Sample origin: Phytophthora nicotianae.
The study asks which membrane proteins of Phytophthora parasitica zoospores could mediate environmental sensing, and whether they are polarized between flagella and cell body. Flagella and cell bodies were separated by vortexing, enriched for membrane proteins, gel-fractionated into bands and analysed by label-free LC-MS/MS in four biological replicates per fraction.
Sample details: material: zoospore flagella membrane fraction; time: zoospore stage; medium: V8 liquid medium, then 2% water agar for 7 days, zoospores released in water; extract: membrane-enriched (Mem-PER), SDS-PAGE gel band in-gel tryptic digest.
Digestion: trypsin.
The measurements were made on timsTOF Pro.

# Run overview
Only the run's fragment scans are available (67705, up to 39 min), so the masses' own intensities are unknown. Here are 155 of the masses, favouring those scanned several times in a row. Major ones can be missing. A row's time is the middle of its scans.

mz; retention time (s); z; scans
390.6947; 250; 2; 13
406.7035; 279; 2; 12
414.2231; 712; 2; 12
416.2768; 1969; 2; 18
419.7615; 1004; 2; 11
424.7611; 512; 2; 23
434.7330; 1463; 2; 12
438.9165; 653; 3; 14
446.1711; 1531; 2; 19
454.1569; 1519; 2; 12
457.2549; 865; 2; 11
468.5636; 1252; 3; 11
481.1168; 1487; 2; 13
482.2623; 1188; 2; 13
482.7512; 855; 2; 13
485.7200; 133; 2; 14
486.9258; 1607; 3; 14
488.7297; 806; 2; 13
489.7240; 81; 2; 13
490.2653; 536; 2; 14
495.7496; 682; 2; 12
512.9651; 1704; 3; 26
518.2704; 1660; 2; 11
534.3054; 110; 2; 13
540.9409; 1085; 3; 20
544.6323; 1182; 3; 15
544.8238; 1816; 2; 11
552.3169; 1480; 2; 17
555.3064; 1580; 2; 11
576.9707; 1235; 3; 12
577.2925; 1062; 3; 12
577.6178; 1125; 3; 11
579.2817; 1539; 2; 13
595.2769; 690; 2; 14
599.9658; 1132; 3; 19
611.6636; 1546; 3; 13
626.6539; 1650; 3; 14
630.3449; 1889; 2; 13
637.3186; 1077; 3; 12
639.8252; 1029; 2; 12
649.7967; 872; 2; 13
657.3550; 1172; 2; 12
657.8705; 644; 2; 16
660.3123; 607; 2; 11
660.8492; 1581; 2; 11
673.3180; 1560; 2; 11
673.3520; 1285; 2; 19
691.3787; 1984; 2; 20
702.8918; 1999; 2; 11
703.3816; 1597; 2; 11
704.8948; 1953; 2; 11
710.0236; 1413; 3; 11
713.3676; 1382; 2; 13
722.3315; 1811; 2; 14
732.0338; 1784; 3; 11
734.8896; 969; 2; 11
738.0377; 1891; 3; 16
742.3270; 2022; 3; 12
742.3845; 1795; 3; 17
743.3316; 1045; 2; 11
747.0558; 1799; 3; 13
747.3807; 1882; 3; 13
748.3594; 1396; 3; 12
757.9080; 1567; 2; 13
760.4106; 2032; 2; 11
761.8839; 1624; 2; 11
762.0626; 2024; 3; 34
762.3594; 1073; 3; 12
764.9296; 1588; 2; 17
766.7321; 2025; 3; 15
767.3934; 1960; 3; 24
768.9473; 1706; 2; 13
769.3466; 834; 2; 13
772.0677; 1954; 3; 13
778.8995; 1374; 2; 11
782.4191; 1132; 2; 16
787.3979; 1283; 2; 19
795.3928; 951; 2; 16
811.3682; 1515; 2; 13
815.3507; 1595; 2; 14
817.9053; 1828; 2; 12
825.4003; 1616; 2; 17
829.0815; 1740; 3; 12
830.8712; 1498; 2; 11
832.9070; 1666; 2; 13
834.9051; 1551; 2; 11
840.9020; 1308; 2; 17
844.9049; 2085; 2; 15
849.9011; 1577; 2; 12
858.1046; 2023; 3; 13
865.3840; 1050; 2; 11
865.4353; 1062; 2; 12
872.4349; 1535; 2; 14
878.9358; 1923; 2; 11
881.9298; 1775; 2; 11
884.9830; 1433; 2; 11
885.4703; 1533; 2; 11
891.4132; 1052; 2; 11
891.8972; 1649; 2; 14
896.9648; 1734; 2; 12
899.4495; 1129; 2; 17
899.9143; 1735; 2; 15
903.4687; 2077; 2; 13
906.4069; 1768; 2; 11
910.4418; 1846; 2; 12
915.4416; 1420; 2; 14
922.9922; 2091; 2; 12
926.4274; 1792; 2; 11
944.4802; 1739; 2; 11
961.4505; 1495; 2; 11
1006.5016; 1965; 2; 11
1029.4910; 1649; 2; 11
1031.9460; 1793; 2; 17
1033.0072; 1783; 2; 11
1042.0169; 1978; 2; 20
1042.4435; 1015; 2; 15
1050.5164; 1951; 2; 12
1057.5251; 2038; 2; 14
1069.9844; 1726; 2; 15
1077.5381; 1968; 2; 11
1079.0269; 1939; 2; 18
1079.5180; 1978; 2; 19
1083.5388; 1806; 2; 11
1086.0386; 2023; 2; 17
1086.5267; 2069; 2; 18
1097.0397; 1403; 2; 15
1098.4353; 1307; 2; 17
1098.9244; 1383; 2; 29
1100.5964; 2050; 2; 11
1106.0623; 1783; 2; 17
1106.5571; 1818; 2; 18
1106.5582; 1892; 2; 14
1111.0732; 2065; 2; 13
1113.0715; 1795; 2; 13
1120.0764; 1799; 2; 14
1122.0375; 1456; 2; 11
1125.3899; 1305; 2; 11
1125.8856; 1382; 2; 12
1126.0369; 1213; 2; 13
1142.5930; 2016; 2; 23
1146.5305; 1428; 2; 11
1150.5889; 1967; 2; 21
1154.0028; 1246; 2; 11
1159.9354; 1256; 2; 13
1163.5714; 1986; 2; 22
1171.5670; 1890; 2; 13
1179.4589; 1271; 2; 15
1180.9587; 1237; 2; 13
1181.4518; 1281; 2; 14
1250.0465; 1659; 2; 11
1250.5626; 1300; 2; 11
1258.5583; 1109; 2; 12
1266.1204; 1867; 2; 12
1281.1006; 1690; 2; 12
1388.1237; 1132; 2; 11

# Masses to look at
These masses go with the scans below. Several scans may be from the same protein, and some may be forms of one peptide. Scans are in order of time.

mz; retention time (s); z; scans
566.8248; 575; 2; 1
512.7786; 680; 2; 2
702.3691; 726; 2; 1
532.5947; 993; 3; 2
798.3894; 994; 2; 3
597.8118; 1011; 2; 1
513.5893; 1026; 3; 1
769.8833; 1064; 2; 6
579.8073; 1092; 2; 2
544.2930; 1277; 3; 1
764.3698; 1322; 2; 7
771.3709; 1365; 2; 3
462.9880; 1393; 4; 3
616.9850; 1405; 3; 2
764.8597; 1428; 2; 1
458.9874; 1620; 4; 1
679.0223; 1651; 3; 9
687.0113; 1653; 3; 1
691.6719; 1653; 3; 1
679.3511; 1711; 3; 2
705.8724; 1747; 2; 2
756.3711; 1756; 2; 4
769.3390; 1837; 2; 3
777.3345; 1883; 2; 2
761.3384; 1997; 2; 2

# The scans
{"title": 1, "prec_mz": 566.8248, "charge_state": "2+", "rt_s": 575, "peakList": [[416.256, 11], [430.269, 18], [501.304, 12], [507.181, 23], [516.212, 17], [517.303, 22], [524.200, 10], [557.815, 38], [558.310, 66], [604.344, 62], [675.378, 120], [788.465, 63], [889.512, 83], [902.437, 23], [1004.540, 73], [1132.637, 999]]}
What each peak is:
y(3)	416.256
y(4)	517.303
parent-H2O++	557.815
parent-NH3++	558.310
y(5)	604.344
y(6)	675.378
y(7)	788.465
y(8)	889.512
y(9)	1004.540
parent	1132.637
Proposed sequence: KDTIASTLQR
Confidence: high, 99%
From: Uncharacterized protein (L914_08238, W2NEK3)

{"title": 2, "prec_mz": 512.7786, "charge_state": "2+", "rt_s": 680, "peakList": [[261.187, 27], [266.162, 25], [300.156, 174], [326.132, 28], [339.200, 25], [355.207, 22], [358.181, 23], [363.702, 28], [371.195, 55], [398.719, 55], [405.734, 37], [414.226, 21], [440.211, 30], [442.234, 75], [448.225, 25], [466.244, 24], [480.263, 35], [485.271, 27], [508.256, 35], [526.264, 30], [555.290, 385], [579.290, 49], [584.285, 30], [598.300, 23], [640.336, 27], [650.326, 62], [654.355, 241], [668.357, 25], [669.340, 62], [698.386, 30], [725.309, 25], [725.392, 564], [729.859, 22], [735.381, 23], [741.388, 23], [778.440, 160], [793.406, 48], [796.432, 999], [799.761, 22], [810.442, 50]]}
What each peak is:
y(2)-H2O	266.162
b(3)	300.156
y(3)	355.207
b(4)	371.195
y(8)++	398.719
y(4)-H2O	466.244
y(5)	555.290
y(6)	654.355
y(7)	725.392
b(8)	741.388
y(8)	796.432
Proposed sequence: DIAAVAEAHK
Confidence: high, 99%
From: ATP synthase subunit b (L914_21235, W2JYB7)

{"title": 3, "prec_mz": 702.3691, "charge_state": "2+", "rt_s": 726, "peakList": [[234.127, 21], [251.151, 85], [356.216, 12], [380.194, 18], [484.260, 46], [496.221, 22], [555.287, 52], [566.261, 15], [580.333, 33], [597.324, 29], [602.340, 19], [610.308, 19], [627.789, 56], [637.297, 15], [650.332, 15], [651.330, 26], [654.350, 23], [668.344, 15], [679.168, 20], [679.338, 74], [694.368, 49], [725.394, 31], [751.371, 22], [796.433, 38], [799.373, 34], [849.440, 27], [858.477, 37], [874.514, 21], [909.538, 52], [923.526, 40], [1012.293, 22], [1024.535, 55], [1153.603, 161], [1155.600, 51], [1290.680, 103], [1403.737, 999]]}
Compared with scan 2, this peptide measures about 379.18 Da heavier. Shared peaks include that scan's y(5), y(6), y(7) and y(8). Shifted by that mass: scan 2's b(3) to 679.338 (b(6) here).
What each peak is:
b(2)	251.151
b(3)	380.194
y(4)	484.260
y(5)	555.287
y(6)	654.350
b(6)	679.338
y(7)	725.394
y(8)	796.433
b(8)	849.440
y(10)	1024.535
y(11)	1153.603
Proposed sequence: IHEDIAAVAEAHK
Confidence: high, 99%
From: ATP synthase subunit b (L914_21235, W2JYB7)

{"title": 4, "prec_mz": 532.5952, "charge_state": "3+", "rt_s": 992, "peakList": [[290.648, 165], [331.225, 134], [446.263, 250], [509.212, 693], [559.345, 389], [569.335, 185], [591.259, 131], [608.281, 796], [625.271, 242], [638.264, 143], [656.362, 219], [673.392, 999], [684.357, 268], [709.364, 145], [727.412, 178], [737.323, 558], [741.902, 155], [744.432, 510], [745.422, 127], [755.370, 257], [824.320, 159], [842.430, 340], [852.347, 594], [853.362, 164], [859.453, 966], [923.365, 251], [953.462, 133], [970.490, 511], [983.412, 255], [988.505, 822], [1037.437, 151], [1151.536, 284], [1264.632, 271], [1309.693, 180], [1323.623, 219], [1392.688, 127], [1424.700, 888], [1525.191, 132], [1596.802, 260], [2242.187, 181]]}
What each peak is:
y(4)	446.263
b(5)	509.212
y(5)	559.345
b(6)-NH3	591.259
b(6)	608.281
y(6)-NH3	656.362
y(6)	673.392
y(7)-NH3	727.412
b(7)	737.323
y(7)	744.432
y(8)-NH3	842.430
b(8)	852.347
y(8)	859.453
y(9)-H2O	970.490
y(9)	988.505
b(10)	1037.437
y(13)-NH3	1392.688
Proposed sequence: GEHNAVEDANLDLAK
Confidence: high, 99%
From: ATP synthase subunit b (L914_21235, W2JYB7)

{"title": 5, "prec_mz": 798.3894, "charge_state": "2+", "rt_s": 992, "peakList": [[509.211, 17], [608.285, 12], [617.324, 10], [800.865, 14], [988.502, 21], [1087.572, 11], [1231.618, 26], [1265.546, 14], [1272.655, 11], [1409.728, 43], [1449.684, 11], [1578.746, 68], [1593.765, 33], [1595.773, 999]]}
Same neutral mass as scan 4, in a different charge state and at about the same time. The peaks in common include that scan's b(5), b(6) and y(9).
What each peak is:
b(5)	509.211
b(6)	608.285
y(9)	988.502
y(10)	1087.572
b(12)	1265.546
y(12)	1272.655
y(13)	1409.728
b(14)	1449.684
parent	1595.773
Proposed sequence: GEHNAVEDANLDLAK
Confidence: fairly high, 90%
From: ATP synthase subunit b (L914_21235, W2JYB7)

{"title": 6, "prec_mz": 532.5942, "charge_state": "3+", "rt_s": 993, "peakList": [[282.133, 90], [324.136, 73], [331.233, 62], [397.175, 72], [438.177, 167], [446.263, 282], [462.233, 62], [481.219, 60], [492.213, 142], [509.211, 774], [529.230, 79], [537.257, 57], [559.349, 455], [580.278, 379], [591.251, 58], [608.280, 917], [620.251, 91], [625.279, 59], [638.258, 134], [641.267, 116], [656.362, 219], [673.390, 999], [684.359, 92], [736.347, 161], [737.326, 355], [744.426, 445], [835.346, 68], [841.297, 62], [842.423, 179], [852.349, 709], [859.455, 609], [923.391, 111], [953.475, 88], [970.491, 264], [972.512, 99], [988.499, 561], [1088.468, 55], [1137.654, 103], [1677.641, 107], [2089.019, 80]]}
The same precursor as scan 4 and at about the same time. Recurring here: that scan's b(7), b(8), y(4), y(5), y(6), y(7), y(8) and y(9).
What each peak is:
b(3)	324.136
y(3)	331.233
b(4)	438.177
y(4)	446.263
a(5)	481.219
b(5)	509.211
y(5)	559.349
b(6)-NH3	591.251
b(6)	608.280
y(6)-NH3	656.362
y(6)	673.390
b(7)	737.326
y(7)	744.426
y(8)-NH3	842.423
b(8)	852.349
y(8)	859.455
b(9)	923.391
y(9)-H2O	970.491
y(9)	988.499
Proposed sequence: GEHNAVEDANLDLAK
Confidence: high, 99%
From: ATP synthase subunit b (L914_21235, W2JYB7)

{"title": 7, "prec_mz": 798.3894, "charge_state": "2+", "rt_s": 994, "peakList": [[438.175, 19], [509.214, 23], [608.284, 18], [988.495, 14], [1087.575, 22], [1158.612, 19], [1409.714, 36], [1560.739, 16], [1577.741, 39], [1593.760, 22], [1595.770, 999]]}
Same precursor as scan 5 and at about the same time. The peaks in common include that scan's b(5), b(6), y(9), y(10) and y(13).
What each peak is:
b(4)	438.175
b(5)	509.214
b(6)	608.284
y(9)	988.495
y(10)	1087.575
y(11)	1158.612
y(13)	1409.714
parent	1595.770
Proposed sequence: GEHNAVEDANLDLAK
Confidence: fairly high, 90%
From: ATP synthase subunit b (L914_21235, W2JYB7)

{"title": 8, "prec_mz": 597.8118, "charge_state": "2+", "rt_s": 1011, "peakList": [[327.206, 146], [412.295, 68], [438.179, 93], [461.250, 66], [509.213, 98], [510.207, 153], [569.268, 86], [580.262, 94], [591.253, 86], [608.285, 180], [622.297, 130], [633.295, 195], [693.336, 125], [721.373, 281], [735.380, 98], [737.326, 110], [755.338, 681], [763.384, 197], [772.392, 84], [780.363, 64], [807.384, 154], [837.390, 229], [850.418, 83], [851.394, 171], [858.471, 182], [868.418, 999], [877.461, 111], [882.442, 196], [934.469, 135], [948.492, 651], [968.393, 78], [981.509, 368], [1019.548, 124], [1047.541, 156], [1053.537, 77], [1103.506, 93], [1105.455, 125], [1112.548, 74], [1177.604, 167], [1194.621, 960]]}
What each peak is:
b(4)	327.206
internal GEHN	438.179
y(5)	569.268
y(7)-H2O	737.326
y(7)	755.338
y(8)-H2O	850.418
y(8)-NH3	851.394
y(8)	868.418
b(9)	877.461
b(10)	948.492
y(9)	981.509
b(11)	1047.541
parent	1194.621
Proposed sequence: AAAILGEHNAVE
Confidence: high, 99%
From: ATP synthase subunit b (L914_21235, W2JYB7)

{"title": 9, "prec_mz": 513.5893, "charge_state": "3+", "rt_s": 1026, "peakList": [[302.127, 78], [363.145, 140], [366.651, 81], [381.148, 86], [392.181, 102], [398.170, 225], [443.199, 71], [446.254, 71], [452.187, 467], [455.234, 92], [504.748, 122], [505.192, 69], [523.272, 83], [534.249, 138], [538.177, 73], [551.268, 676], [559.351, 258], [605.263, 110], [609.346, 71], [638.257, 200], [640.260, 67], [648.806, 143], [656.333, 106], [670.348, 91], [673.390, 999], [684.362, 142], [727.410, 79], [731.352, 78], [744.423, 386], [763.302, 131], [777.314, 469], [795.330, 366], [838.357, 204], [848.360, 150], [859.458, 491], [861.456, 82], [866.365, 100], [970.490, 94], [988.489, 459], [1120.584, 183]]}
Compared with scan 6, this peptide measures about 57.01 Da lighter. The peaks in common include that scan's y(4), y(5), y(6), y(7), y(8) and y(9). Moved by the same mass: that scan's b(5) to 452.187 (b(4) here), b(6) to 551.268 (b(5) here), b(8) to 795.330 (b(7) here), b(9) to 866.365 (b(8) here).
What each peak is:
b(3)-H2O	363.145
b(3)	381.148
b(7)++	398.170
y(4)	446.254
b(4)	452.187
b(5)	551.268
y(5)	559.351
y(6)	673.390
y(7)-NH3	727.410
y(7)	744.423
b(7)-H2O	777.314
b(7)	795.330
b(8)-H2O	848.360
y(8)	859.458
b(8)	866.365
y(9)-H2O	970.490
y(9)	988.489
Proposed sequence: EHNAVEDANLDLAK
Confidence: high, 99%
From: ATP synthase subunit b (L914_21235, W2JYB7)

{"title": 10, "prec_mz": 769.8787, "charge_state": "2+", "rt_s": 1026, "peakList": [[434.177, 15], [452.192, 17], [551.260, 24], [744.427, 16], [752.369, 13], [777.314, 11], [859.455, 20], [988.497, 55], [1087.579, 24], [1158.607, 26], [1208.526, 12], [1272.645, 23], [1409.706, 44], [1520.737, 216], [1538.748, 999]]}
Same neutral mass as scan 9, in a different charge state and at about the same time. Shared peaks include scan 9's b(4), b(5), y(7), y(8) and y(9).
What each peak is:
b(4)-H2O	434.177
b(4)	452.192
b(5)	551.260
y(7)	744.427
b(7)-H2O	777.314
y(8)	859.455
y(9)	988.497
y(10)	1087.579
y(11)	1158.607
b(11)	1208.526
y(12)	1272.645
y(13)	1409.706
parent	1538.748
Proposed sequence: EHNAVEDANLDLAK
Confidence: high, 99%
From: ATP synthase subunit b (L914_21235, W2JYB7)

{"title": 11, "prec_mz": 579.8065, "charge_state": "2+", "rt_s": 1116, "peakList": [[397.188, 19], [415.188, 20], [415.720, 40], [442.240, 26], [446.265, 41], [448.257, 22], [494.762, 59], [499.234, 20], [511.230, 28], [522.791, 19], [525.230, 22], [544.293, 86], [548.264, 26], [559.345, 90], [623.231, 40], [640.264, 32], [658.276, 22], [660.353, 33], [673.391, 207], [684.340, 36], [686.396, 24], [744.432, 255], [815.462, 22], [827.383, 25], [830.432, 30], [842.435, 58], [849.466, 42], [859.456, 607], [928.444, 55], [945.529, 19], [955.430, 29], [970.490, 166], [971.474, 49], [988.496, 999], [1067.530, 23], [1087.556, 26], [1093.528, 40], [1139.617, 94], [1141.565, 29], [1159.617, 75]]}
Relative to scan 10, the neutral mass is about 380.14 Da lighter. The peaks in common include that scan's y(7), y(8), y(9) and y(10).
What each peak is:
b(4)	415.188
y(4)	446.265
y(10)++	544.293
y(5)	559.345
y(6)	673.391
y(7)	744.432
y(8)-NH3	842.435
y(8)	859.456
y(9)-H2O	970.490
y(9)-NH3	971.474
y(9)	988.496
y(10)	1087.556
Proposed sequence: AVEDANLDLAK
Confidence: high, 99%
From: ATP synthase subunit b (L914_21235, W2JYB7)

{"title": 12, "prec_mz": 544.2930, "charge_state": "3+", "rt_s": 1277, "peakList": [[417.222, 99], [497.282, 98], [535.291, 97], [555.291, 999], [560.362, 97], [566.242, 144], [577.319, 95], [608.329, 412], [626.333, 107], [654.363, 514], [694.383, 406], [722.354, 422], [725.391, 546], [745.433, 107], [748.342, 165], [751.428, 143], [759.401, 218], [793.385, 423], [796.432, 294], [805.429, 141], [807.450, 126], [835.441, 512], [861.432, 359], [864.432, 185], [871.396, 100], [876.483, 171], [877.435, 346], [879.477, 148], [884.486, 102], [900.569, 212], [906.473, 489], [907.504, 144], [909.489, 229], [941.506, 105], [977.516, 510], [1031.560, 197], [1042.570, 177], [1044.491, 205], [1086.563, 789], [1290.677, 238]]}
Against scan 3, this peptide measures about 227.13 Da heavier. The peaks in common include scan 3's y(5), y(6), y(7) and y(8). Shifted by that mass: scan 3's b(6) to 906.473 (b(8) here).
What each peak is:
y(5)	555.291
y(6)	654.363
b(6)	722.354
y(7)	725.391
y(14)++	759.401
y(8)	796.432
b(7)	835.441
b(8)	906.473
b(9)	977.516
y(12)	1290.677
Proposed sequence: LNIHEDIAAVAEAHK
Confidence: fairly high, 90%
From: ATP synthase subunit b (L914_21235, W2JYB7)

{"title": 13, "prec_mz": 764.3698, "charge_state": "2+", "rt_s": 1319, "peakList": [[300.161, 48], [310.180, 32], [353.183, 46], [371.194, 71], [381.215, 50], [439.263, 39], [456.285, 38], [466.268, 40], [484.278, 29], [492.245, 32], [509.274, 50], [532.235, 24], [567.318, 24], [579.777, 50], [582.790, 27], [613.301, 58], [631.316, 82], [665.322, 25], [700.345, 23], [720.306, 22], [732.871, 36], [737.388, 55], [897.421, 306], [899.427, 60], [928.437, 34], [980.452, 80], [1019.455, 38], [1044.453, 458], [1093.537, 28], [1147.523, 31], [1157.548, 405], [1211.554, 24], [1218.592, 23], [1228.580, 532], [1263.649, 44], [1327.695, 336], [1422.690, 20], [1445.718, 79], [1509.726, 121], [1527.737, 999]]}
What each peak is:
b(3)	300.161
y(2)	310.180
b(4)-H2O	353.183
b(4)	371.194
y(3)	381.215
a(5)	456.285
b(5)-H2O	466.268
b(5)	484.278
y(4)-NH3	492.245
y(4)	509.274
b(6)-CH4SO	567.318
b(6)-H2O	613.301
b(6)	631.316
y(6)	737.388
y(7)	897.421
y(8)-CH4SO	980.452
b(9)	1019.455
y(8)	1044.453
y(9)-CH4SO	1093.537
b(10)	1147.523
y(9)	1157.548
y(10)-NH3	1211.554
y(10)	1228.580
y(11)-CH4SO	1263.649
parent	1527.737
Proposed sequence: EAVALM[+15.9949]C[+57.0215]EVQAYK
Confidence: high, 99%
From: ATP synthase subunit b (L914_21235, W2JYB7)

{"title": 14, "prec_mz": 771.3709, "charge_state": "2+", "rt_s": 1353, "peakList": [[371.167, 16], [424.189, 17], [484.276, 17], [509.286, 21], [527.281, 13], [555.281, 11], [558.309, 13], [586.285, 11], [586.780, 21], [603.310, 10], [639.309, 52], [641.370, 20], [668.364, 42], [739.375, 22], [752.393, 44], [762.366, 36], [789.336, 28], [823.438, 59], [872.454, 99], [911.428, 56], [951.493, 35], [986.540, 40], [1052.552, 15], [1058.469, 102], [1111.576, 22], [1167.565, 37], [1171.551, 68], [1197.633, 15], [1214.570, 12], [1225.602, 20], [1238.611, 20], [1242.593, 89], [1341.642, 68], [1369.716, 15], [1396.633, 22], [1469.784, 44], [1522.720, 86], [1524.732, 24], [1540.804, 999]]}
What each peak is:
b(5)	484.276
y(9)++	586.285
parent-CH4SO++	739.375
parent-H2O++	762.366
y(7)	911.428
y(8)	1058.469
y(9)	1171.551
b(11)-H2O	1214.570
y(10)	1242.593
y(11)	1341.642
Proposed sequence: EAVALM[+15.9949]C[+71.0371]EVQAYK
Confidence: very low, 35%
Other candidates: SGSAADTQALSDYVR via the M+1 peak [very low, 15%]
The evidence is split between these peptides.
From: ATP synthase subunit b (L914_21235, W2JYB7), if the peptide is right

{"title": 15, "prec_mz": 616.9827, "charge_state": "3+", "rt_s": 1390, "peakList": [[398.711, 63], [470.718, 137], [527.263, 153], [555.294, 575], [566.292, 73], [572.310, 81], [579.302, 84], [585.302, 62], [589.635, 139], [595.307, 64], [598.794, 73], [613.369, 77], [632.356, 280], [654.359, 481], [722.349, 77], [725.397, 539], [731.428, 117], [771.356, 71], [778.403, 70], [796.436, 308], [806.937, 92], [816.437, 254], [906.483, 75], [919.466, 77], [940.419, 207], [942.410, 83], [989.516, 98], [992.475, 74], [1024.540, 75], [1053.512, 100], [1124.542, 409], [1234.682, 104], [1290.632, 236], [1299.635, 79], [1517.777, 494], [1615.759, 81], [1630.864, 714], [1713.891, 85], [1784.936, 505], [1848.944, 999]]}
Relative to scan 12, this peptide measures about 218.07 Da heavier. The peaks in common include that scan's y(5), y(6), y(7) and y(8). Moved by the same mass: that scan's b(6) to 940.419 (b(8) here), b(7) to 1053.512 (b(9) here), b(8) to 1124.542 (b(10) here).
What each peak is:
b(8)++	470.718
b(9)++	527.263
y(5)	555.294
b(6)-CH4SO	632.356
y(6)	654.359
y(7)	725.397
y(8)	796.436
y(15)-H2O++	806.937
b(8)	940.419
b(9)-CH4SO	989.516
y(10)	1024.540
b(9)	1053.512
b(10)	1124.542
y(12)	1290.632
y(14)	1517.777
y(15)	1630.864
y(16)-CH4SO	1713.891
parent	1848.944
Proposed sequence: AM[+15.9949]LNIHEDIAAVAEAHK
Confidence: high, 99%
From: ATP synthase subunit b (L914_21235, W2JYB7)

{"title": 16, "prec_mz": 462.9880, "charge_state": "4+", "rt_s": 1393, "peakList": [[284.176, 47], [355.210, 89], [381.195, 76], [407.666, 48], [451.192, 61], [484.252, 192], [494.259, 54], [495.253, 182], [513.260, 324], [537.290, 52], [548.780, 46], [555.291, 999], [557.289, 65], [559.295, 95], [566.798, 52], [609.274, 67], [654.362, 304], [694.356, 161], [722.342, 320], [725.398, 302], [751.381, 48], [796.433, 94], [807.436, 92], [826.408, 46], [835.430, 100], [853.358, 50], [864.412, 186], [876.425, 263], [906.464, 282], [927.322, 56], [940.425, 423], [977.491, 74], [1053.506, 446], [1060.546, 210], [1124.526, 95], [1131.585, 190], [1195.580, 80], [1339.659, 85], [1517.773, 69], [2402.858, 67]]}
Same neutral mass as scan 15, at another charge and at about the same time. Recurring here: that scan's b(8), b(9), y(5), y(6), y(7), y(8) and y(14).
What each peak is:
y(2)	284.176
y(3)	355.210
y(4)	484.252
y(5)	555.291
b(5)	559.295
y(6)	654.362
y(7)	725.398
y(8)	796.433
b(8)-CH4SO	876.425
b(8)	940.425
b(9)	1053.506
b(10)-CH4SO	1060.546
b(11)-CH4SO	1131.585
b(11)	1195.580
y(14)	1517.773
Proposed sequence: AM[+15.9949]LNIHEDIAAVAEAHK
Confidence: high, 99%
From: ATP synthase subunit b (L914_21235, W2JYB7)

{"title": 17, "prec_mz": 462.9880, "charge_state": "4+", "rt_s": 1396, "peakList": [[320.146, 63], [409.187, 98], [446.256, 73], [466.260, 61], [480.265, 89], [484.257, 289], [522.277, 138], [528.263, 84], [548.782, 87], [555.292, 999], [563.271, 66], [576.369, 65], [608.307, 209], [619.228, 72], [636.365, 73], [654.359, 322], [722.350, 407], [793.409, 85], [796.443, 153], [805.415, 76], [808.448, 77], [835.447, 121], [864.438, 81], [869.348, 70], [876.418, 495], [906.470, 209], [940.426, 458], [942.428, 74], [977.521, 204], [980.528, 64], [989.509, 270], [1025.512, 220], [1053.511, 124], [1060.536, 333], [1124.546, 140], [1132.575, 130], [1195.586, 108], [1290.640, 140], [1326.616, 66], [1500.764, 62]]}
The same precursor as scan 16 and at about the same time. The peaks in common include that scan's b(8), b(9), b(11), y(4), y(5), y(6) and y(8).
What each peak is:
internal AEAH	409.187
y(9)-H2O++	446.256
y(4)	484.257
y(5)	555.292
y(6)	654.359
y(8)	796.443
b(8)	940.426
b(9)-CH4SO	989.509
a(9)	1025.512
b(9)	1053.511
b(10)	1124.546
b(11)	1195.586
y(12)	1290.640
y(14)-NH3	1500.764
Proposed sequence: AM[+15.9949]LNIHEDIAAVAEAHK
Confidence: fairly high, 90%
From: ATP synthase subunit b (L914_21235, W2JYB7)

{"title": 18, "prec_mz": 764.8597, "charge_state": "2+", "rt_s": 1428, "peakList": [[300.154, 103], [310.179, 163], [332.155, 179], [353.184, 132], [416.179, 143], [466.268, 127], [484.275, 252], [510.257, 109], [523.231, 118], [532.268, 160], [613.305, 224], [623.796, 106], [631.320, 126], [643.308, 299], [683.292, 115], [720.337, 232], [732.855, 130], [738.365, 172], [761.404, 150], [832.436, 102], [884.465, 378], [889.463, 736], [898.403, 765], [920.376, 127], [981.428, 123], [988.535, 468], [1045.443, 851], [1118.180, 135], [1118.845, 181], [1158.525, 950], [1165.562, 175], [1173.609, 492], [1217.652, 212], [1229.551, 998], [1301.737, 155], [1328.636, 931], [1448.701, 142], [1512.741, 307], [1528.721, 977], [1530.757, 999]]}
Compared with scan 13, this peptide measures about 0.98 Da heavier. Recurring here: scan 13's b(3), b(5), b(6) and y(2). Moved by the same mass: scan 13's y(4) to 510.257, y(6) to 738.365, y(7) to 898.403, y(8) to 1045.443, y(9) to 1158.525.
What each peak is:
b(3)	300.154
y(2)	310.179
b(4)-H2O	353.184
b(5)-H2O	466.268
b(5)	484.275
y(4)	510.257
b(6)-H2O	613.305
b(6)	631.320
parent-CH4SO++	732.855
y(6)	738.365
y(7)	898.403
b(8)	920.376
y(8)	1045.443
y(9)	1158.525
y(10)-CH4SO	1165.562
y(10)	1229.551
y(11)	1328.636
Proposed sequence: EAVALM[+15.9949]C[+57.0215]EVQ[+0.9840]AYK
Confidence: fairly high, 95%
From: ATP synthase subunit b (L914_21235, W2JYB7)

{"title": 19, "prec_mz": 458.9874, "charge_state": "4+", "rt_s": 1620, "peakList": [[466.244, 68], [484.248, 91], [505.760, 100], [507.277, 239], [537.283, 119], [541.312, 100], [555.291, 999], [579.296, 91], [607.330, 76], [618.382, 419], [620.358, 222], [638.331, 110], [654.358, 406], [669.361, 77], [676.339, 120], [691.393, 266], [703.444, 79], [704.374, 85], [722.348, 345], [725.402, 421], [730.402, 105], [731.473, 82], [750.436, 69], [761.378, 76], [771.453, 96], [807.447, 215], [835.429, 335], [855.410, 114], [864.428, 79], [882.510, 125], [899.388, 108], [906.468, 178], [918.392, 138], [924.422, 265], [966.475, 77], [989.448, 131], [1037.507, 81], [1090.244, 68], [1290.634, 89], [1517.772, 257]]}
Relative to scan 16, the neutral mass is about 16.00 Da lighter. Recurring here: that scan's y(4), y(5), y(6), y(7) and y(14). Shifted by that mass: that scan's b(8) to 924.422, b(9) to 1037.507.
What each peak is:
y(4)-H2O	466.244
y(4)	484.248
y(5)-H2O	537.283
y(5)	555.291
y(6)	654.358
y(7)	725.402
b(8)	924.422
b(9)	1037.507
y(12)	1290.634
y(14)	1517.772
Proposed sequence: AMLNIHEDIAAVAEAHK
Confidence: high, 99%
From: ATP synthase subunit b (L914_21235, W2JYB7)

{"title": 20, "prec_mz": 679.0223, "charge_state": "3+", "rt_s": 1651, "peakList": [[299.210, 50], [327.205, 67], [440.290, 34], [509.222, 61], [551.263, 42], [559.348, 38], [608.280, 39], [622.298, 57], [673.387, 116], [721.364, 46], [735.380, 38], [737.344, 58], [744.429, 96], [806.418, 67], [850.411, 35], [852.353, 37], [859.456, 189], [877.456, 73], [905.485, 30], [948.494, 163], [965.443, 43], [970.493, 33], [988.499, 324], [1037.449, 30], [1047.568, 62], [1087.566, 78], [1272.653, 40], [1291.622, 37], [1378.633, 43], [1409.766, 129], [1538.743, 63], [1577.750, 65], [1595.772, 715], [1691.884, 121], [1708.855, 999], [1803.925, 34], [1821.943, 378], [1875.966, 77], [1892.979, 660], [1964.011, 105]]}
Against scan 5, this peptide measures about 439.28 Da heavier. The peaks in common include that scan's y(9), y(10) and y(12). Moved by the same mass: scan 5's b(5) to 948.494 (b(10) here), b(6) to 1047.568 (b(11) here).
What each peak is:
a(4)	299.210
b(4)	327.205
b(5)	440.290
y(5)	559.348
y(6)	673.387
y(7)	744.429
y(8)	859.456
b(9)	877.456
b(10)	948.494
y(9)-H2O	970.493
y(9)	988.499
b(11)	1047.568
y(10)	1087.566
y(12)	1272.653
b(13)	1291.622
y(14)	1538.743
y(15)-H2O	1577.750
y(15)	1595.772
y(16)	1708.855
y(17)-H2O	1803.925
y(17)	1821.943
y(18)-NH3	1875.966
y(18)	1892.979
y(19)	1964.011
Proposed sequence: AAAILGEHNAVEDANLDLAK
Confidence: high, 99%
From: ATP synthase subunit b (L914_21235, W2JYB7)

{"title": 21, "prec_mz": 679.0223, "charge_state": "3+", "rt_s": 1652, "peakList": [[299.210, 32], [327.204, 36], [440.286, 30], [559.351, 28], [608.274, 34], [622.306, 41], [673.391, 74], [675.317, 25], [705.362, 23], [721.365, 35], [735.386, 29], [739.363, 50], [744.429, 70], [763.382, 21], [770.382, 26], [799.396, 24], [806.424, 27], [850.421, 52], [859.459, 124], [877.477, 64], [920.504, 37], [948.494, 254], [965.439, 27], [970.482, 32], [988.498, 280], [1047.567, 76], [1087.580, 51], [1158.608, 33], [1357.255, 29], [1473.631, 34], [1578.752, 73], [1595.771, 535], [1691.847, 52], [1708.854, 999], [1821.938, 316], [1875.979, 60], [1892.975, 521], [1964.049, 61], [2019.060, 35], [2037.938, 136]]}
Same precursor as scan 20 and at about the same time. Shared peaks include that scan's y(7), y(8), y(9), y(10), y(15), y(16), y(17) and y(18).
What each peak is:
a(4)	299.210
b(4)	327.204
b(5)	440.286
y(5)	559.351
y(6)	673.391
y(13)++	705.362
y(7)	744.429
y(8)	859.459
a(10)	920.504
b(10)	948.494
y(9)-H2O	970.482
y(9)	988.498
b(11)	1047.567
y(10)	1087.580
y(11)	1158.608
y(15)-NH3	1578.752
y(15)	1595.771
y(16)-NH3	1691.847
y(16)	1708.854
y(17)	1821.938
y(18)-NH3	1875.979
y(18)	1892.975
Proposed sequence: AAAILGEHNAVEDANLDLAK
Confidence: high, 99%
From: ATP synthase subunit b (L914_21235, W2JYB7)

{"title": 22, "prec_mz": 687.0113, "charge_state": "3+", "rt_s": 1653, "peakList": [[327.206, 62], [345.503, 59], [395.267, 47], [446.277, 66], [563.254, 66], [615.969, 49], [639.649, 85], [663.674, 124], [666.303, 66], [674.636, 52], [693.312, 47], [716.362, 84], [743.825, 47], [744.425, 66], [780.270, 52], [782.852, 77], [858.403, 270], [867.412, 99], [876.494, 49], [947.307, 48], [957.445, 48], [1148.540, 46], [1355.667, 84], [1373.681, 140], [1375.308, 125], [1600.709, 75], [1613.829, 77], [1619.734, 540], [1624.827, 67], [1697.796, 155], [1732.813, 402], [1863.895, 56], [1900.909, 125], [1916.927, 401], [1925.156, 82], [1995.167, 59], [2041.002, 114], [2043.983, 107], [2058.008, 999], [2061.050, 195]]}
What each peak is: -
Proposed sequence: no confident match

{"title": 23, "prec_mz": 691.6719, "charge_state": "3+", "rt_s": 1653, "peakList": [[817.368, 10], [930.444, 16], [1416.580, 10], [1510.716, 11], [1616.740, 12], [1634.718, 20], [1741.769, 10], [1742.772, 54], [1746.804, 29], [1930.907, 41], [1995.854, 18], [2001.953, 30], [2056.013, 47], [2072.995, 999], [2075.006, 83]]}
What each peak is:
y(15)++	817.368
y(17)++	930.444
b(17)	1742.772
y(16)	1746.804
y(18)	1930.907
y(19)	2001.953
parent	2072.995
Proposed sequence: AAAILGEHNAVEDANLDLAK and a calcium ion in place of two protons (+37.947 Da), position not fixed by the fragments
Confidence: low, 40%
From: ATP synthase subunit b (L914_21235, W2JYB7), if the peptide is right

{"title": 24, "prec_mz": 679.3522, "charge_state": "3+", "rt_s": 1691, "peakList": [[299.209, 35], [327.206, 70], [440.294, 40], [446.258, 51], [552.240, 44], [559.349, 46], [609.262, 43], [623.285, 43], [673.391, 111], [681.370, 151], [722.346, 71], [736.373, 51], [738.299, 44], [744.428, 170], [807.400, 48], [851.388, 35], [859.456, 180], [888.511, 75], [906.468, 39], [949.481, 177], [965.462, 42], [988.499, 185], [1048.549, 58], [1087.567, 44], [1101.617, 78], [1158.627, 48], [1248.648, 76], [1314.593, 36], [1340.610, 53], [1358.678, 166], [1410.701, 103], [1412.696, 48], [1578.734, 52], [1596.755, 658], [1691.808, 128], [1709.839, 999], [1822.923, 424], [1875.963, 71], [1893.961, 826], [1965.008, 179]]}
Against scan 20, the neutral mass is about 0.99 Da heavier. Recurring here: scan 20's b(4), b(5), y(5), y(6), y(7), y(8), y(9) and y(10). Shifted by that mass: that scan's b(10) to 949.481, b(11) to 1048.549, y(15) to 1596.755, y(16) to 1709.839, y(17) to 1822.923.
What each peak is:
a(4)	299.209
b(4)	327.206
b(5)	440.294
y(4)	446.258
y(5)	559.349
y(6)	673.391
y(7)	744.428
y(8)	859.456
b(10)	949.481
y(9)	988.499
b(11)	1048.549
y(10)	1087.567
y(13)	1410.701
y(15)-H2O	1578.734
y(15)	1596.755
y(16)	1709.839
y(17)	1822.923
y(18)-H2O	1875.963
y(18)	1893.961
y(19)	1965.008
Proposed sequence: AAAILGEHN[+0.9840]AVEDANLDLAK
Confidence: fairly high, 95%
From: ATP synthase subunit b (L914_21235, W2JYB7)

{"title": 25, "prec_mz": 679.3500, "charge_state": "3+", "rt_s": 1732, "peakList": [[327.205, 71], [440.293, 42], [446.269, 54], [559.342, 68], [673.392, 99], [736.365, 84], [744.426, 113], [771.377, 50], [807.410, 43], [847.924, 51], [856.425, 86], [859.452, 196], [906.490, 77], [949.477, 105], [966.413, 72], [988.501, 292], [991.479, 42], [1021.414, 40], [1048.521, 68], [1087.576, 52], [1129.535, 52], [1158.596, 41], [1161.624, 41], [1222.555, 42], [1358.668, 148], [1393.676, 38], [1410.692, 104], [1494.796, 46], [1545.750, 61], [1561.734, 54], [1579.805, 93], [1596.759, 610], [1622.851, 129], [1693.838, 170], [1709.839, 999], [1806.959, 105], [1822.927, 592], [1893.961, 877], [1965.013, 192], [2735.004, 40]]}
The same precursor as scan 24. Shared peaks include that scan's y(9), y(10), y(13), y(15), y(16), y(17), y(18) and y(19).
What each peak is:
b(4)	327.205
b(5)	440.293
y(4)	446.269
y(5)	559.342
y(6)	673.392
y(7)	744.426
y(8)	859.452
b(10)	949.477
y(9)	988.501
y(10)	1087.576
y(11)	1158.596
y(13)-NH3	1393.676
y(13)	1410.692
y(15)	1596.759
y(16)	1709.839
y(17)	1822.927
y(18)	1893.961
y(19)	1965.013
Proposed sequence: AAAILGEHN[+0.9840]AVEDANLDLAK
Confidence: fairly high, 95%
From: ATP synthase subunit b (L914_21235, W2JYB7)

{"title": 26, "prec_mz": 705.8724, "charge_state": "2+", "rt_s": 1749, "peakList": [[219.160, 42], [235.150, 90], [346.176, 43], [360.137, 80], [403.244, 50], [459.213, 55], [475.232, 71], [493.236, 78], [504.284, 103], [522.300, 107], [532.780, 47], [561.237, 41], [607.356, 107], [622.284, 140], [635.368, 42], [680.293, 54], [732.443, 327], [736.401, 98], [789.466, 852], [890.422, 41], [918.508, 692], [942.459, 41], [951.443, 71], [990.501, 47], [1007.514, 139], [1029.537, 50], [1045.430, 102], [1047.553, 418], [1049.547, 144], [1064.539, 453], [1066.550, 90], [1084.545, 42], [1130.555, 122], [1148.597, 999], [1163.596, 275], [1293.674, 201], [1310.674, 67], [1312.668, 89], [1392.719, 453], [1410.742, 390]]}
What each peak is:
b(3)-H2O	346.176
b(4)	493.236
y(4)	522.300
y(6)	732.443
y(7)	789.466
y(8)	918.508
b(9)-H2O	942.459
y(9)-H2O	1029.537
y(9)	1047.553
y(10)	1148.597
parent	1410.742
Proposed sequence: VYTEEGPLALYR
Confidence: high, 99%
From: Uncharacterized protein (L914_08238, W2NEK3)
Further peaks fit a co-eluting peptide: VFVGPSSESVFVR (2+, m/z 705.38): y(5) 607.356, y(6) 736.401, y(9) 1007.514, y(10) 1064.539, y(12) 1310.674

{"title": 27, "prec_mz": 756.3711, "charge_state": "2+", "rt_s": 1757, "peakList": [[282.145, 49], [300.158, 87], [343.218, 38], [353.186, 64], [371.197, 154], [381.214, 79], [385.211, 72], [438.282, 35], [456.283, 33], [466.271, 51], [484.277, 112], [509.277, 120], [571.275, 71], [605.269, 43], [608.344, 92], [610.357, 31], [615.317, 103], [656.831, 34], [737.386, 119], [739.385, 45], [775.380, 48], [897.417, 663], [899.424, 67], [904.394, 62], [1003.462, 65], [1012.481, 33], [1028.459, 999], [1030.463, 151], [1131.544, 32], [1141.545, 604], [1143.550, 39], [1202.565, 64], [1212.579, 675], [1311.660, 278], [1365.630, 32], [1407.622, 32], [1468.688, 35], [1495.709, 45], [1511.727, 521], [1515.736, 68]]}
Relative to scan 13, this peptide measures about 16.00 Da lighter. The peaks in common include that scan's b(3), b(4), b(5), y(3), y(4), y(6) and y(7). Shifted by that mass: scan 13's b(6) to 615.317, b(9) to 1003.462, y(8) to 1028.459, y(9) to 1141.545, y(10) to 1212.579.
What each peak is:
b(3)-H2O	282.145
b(3)	300.158
b(4)-H2O	353.186
b(4)	371.197
y(3)	381.214
a(5)	456.283
b(5)-H2O	466.271
b(5)	484.277
y(4)	509.277
y(9)++	571.275
y(5)	608.344
b(6)	615.317
y(6)	737.386
y(7)	897.417
b(8)	904.394
b(9)	1003.462
y(8)	1028.459
y(9)	1141.545
b(11)	1202.565
y(10)	1212.579
y(11)	1311.660
b(12)	1365.630
parent	1511.727
Proposed sequence: EAVALMC[+57.0215]EVQAYK
Confidence: high, 99%
From: ATP synthase subunit b (L914_21235, W2JYB7)

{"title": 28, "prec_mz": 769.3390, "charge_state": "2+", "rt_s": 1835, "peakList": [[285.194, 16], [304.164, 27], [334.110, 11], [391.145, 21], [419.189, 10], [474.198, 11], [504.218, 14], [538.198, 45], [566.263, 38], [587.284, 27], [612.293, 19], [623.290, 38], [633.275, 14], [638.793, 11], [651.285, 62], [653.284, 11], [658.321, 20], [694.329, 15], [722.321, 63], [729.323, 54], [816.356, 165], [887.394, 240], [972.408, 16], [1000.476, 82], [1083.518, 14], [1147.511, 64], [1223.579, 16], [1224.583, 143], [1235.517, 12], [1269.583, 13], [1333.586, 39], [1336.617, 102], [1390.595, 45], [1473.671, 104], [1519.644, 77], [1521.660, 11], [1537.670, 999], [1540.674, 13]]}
What each peak is:
y(2)	304.164
internal GEM[+15.9949]	334.110
y(3)	419.189
b(5)-CH4SO	474.198
b(5)	538.198
y(4)	566.263
b(6)-CH4SO	587.284
a(6)	623.290
b(6)-H2O	633.275
b(6)	651.285
b(7)-CH4SO	658.321
a(7)	694.329
b(7)	722.321
y(5)	729.323
y(6)	816.356
y(7)	887.394
b(9)	972.408
y(8)	1000.476
y(9)-CH4SO	1083.518
y(9)	1147.511
y(11)-CH4SO	1269.583
y(11)	1333.586
y(12)	1390.595
parent	1537.670
Proposed sequence: FGGEM[+15.9949]IASYFDER
Confidence: high, 99%
From: ATP synthase subunit b (L914_21235, W2JYB7)

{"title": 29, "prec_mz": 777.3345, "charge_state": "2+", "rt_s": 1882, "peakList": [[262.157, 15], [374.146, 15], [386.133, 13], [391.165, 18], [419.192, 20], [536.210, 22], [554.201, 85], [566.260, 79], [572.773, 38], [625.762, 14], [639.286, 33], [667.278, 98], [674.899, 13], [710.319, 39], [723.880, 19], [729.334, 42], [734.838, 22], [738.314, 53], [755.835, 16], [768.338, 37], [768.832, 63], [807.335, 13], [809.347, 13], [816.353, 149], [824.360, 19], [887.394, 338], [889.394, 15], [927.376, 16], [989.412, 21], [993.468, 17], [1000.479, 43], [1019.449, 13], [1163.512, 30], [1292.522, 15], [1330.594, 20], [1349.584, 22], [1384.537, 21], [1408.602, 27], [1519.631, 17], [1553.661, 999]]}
Compared with scan 28, the neutral mass is about 15.99 Da heavier. Shared peaks include scan 28's y(3), y(4), y(5), y(6), y(7) and y(8). Shifted by that mass: scan 28's b(5) to 554.201, b(6) to 667.278, b(7) to 738.314, y(9) to 1163.512, y(11) to 1349.584.
What each peak is:
b(4)	391.165
y(3)	419.192
b(5)	554.201
y(4)	566.260
a(6)	639.286
b(6)	667.278
a(7)	710.319
y(5)	729.334
b(7)	738.314
parent-H2O++	768.338
parent-NH3++	768.832
b(8)-H2O	807.335
y(6)	816.353
y(7)	887.394
y(8)	1000.479
y(9)	1163.512
y(11)	1349.584
parent	1553.661
Proposed sequence: FGGEM[+31.9898]IASYFDER
Confidence: fairly high, 90%
From: ATP synthase subunit b (L914_21235, W2JYB7)

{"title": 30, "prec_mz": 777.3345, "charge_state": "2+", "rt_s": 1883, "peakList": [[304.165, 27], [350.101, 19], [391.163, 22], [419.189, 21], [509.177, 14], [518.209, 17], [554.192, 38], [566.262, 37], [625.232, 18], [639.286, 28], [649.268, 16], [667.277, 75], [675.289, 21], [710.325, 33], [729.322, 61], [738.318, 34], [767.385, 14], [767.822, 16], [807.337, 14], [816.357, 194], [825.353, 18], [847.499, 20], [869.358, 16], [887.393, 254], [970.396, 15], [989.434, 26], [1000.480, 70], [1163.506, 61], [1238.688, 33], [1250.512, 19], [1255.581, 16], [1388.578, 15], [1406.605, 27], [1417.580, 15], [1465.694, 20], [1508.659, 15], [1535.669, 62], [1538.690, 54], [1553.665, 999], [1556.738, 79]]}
The same precursor as scan 29 and at about the same time. Shared peaks include that scan's b(7), y(3), y(4), y(5), y(6), y(7), y(8) and y(9).
What each peak is:
y(2)	304.165
internal GEM[+31.9898]	350.101
b(4)	391.163
y(3)	419.189
b(5)	554.192
y(4)	566.262
a(6)	639.286
b(6)-H2O	649.268
b(6)	667.277
y(11)++	675.289
a(7)	710.325
y(5)	729.322
b(7)	738.318
b(8)-H2O	807.337
y(6)	816.357
b(8)	825.353
y(7)	887.393
b(9)-H2O	970.396
y(8)	1000.480
y(9)	1163.506
b(11)	1250.512
y(12)-H2O	1388.578
y(12)	1406.605
parent	1553.665
Proposed sequence: FGGEM[+31.9898]IASYFDER
Confidence: fairly high, 90%
From: ATP synthase subunit b (L914_21235, W2JYB7)

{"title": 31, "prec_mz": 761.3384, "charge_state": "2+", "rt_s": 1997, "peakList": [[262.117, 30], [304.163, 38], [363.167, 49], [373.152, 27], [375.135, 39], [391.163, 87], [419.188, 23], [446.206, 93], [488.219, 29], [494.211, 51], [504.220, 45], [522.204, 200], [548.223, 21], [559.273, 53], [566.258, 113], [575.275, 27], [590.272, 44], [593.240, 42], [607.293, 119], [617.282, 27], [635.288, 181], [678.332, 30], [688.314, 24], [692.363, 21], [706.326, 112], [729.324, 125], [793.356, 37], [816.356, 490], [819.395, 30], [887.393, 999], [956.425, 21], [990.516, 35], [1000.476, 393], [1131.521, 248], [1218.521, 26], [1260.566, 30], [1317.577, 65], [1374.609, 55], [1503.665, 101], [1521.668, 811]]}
Against scan 28, the neutral mass is about 16.00 Da lighter. Recurring here: that scan's y(2), y(3), y(4), y(5), y(6), y(7) and y(8). Shifted by that mass: scan 28's b(5) to 522.204, b(6) to 635.288, b(7) to 706.326, b(9) to 956.425, y(9) to 1131.521.
What each peak is:
b(3)	262.117
y(2)	304.163
a(4)	363.167
b(4)-H2O	373.152
internal GGEM	375.135
b(4)	391.163
y(3)	419.188
a(5)	494.211
b(5)	522.204
y(4)	566.258
a(6)	607.293
b(6)-H2O	617.282
b(6)	635.288
a(7)	678.332
b(7)-H2O	688.314
b(7)	706.326
y(5)	729.324
b(8)	793.356
y(6)	816.356
y(7)	887.393
b(9)	956.425
y(8)	1000.476
y(9)	1131.521
b(11)	1218.521
y(10)	1260.566
y(11)	1317.577
y(12)	1374.609
parent	1521.668
Proposed sequence: FGGEMIASYFDER
Confidence: high, 99%
From: ATP synthase subunit b (L914_21235, W2JYB7)

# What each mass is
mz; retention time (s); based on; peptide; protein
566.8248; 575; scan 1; KDTIASTLQR; Uncharacterized protein (W2NEK3)
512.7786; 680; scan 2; DIAAVAEAHK; ATP synthase subunit b (W2JYB7)
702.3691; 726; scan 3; IHEDIAAVAEAHK; ATP synthase subunit b (W2JYB7)
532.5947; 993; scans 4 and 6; GEHNAVEDANLDLAK; ATP synthase subunit b (W2JYB7)
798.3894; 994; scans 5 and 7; GEHNAVEDANLDLAK; ATP synthase subunit b (W2JYB7)
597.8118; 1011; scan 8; AAAILGEHNAVE; ATP synthase subunit b (W2JYB7)
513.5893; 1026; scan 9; EHNAVEDANLDLAK; ATP synthase subunit b (W2JYB7)
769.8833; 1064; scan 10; EHNAVEDANLDLAK; ATP synthase subunit b (W2JYB7)
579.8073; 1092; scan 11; AVEDANLDLAK; ATP synthase subunit b (W2JYB7)
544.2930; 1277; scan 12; LNIHEDIAAVAEAHK; ATP synthase subunit b (W2JYB7)
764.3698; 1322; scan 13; EAVALM[+15.9949]C[+57.0215]EVQAYK; ATP synthase subunit b (W2JYB7)
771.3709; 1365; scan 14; EAVALM[+15.9949]C[+71.0371]EVQAYK (only a guess); ATP synthase subunit b (W2JYB7), if the peptide is right
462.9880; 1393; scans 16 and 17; AM[+15.9949]LNIHEDIAAVAEAHK; ATP synthase subunit b (W2JYB7)
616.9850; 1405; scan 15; AM[+15.9949]LNIHEDIAAVAEAHK; ATP synthase subunit b (W2JYB7)
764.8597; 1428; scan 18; EAVALM[+15.9949]C[+57.0215]EVQ[+0.9840]AYK; ATP synthase subunit b (W2JYB7)
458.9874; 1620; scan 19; AMLNIHEDIAAVAEAHK; ATP synthase subunit b (W2JYB7)
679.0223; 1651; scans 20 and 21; AAAILGEHNAVEDANLDLAK; ATP synthase subunit b (W2JYB7)
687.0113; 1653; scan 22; unassigned; -
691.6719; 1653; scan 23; AAAILGEHNAVEDANLDLAK plus a calcium ion in place of two protons (+37.947 Da), site not determined (only a guess); ATP synthase subunit b (W2JYB7), if the peptide is right
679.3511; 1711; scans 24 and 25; AAAILGEHN[+0.9840]AVEDANLDLAK; ATP synthase subunit b (W2JYB7)
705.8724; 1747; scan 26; VYTEEGPLALYR; Uncharacterized protein (W2NEK3)
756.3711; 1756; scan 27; EAVALMC[+57.0215]EVQAYK; ATP synthase subunit b (W2JYB7)
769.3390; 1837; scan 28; FGGEM[+15.9949]IASYFDER; ATP synthase subunit b (W2JYB7)
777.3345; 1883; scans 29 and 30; FGGEM[+31.9898]IASYFDER; ATP synthase subunit b (W2JYB7)
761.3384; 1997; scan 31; FGGEMIASYFDER; ATP synthase subunit b (W2JYB7)

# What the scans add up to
- Scans 1 and 26: 2 peptides of Uncharacterized protein (L914_08238, W2NEK3). These scans cover residues 254-275 of its 312 residues.
- Scans 2, 3, 4, 5, 6, 7, 8, 9, 10, 11, 12, 13, 15, 16, 17, 18, 19, 20, 21, 24, 25, 27, 28, 29, 30 and 31: 11 peptides of ATP synthase subunit b (L914_21235, W2JYB7). These scans cover residues 102-134 and 142-171 of its 308 residues. Scans 14 and 23 may belong here too.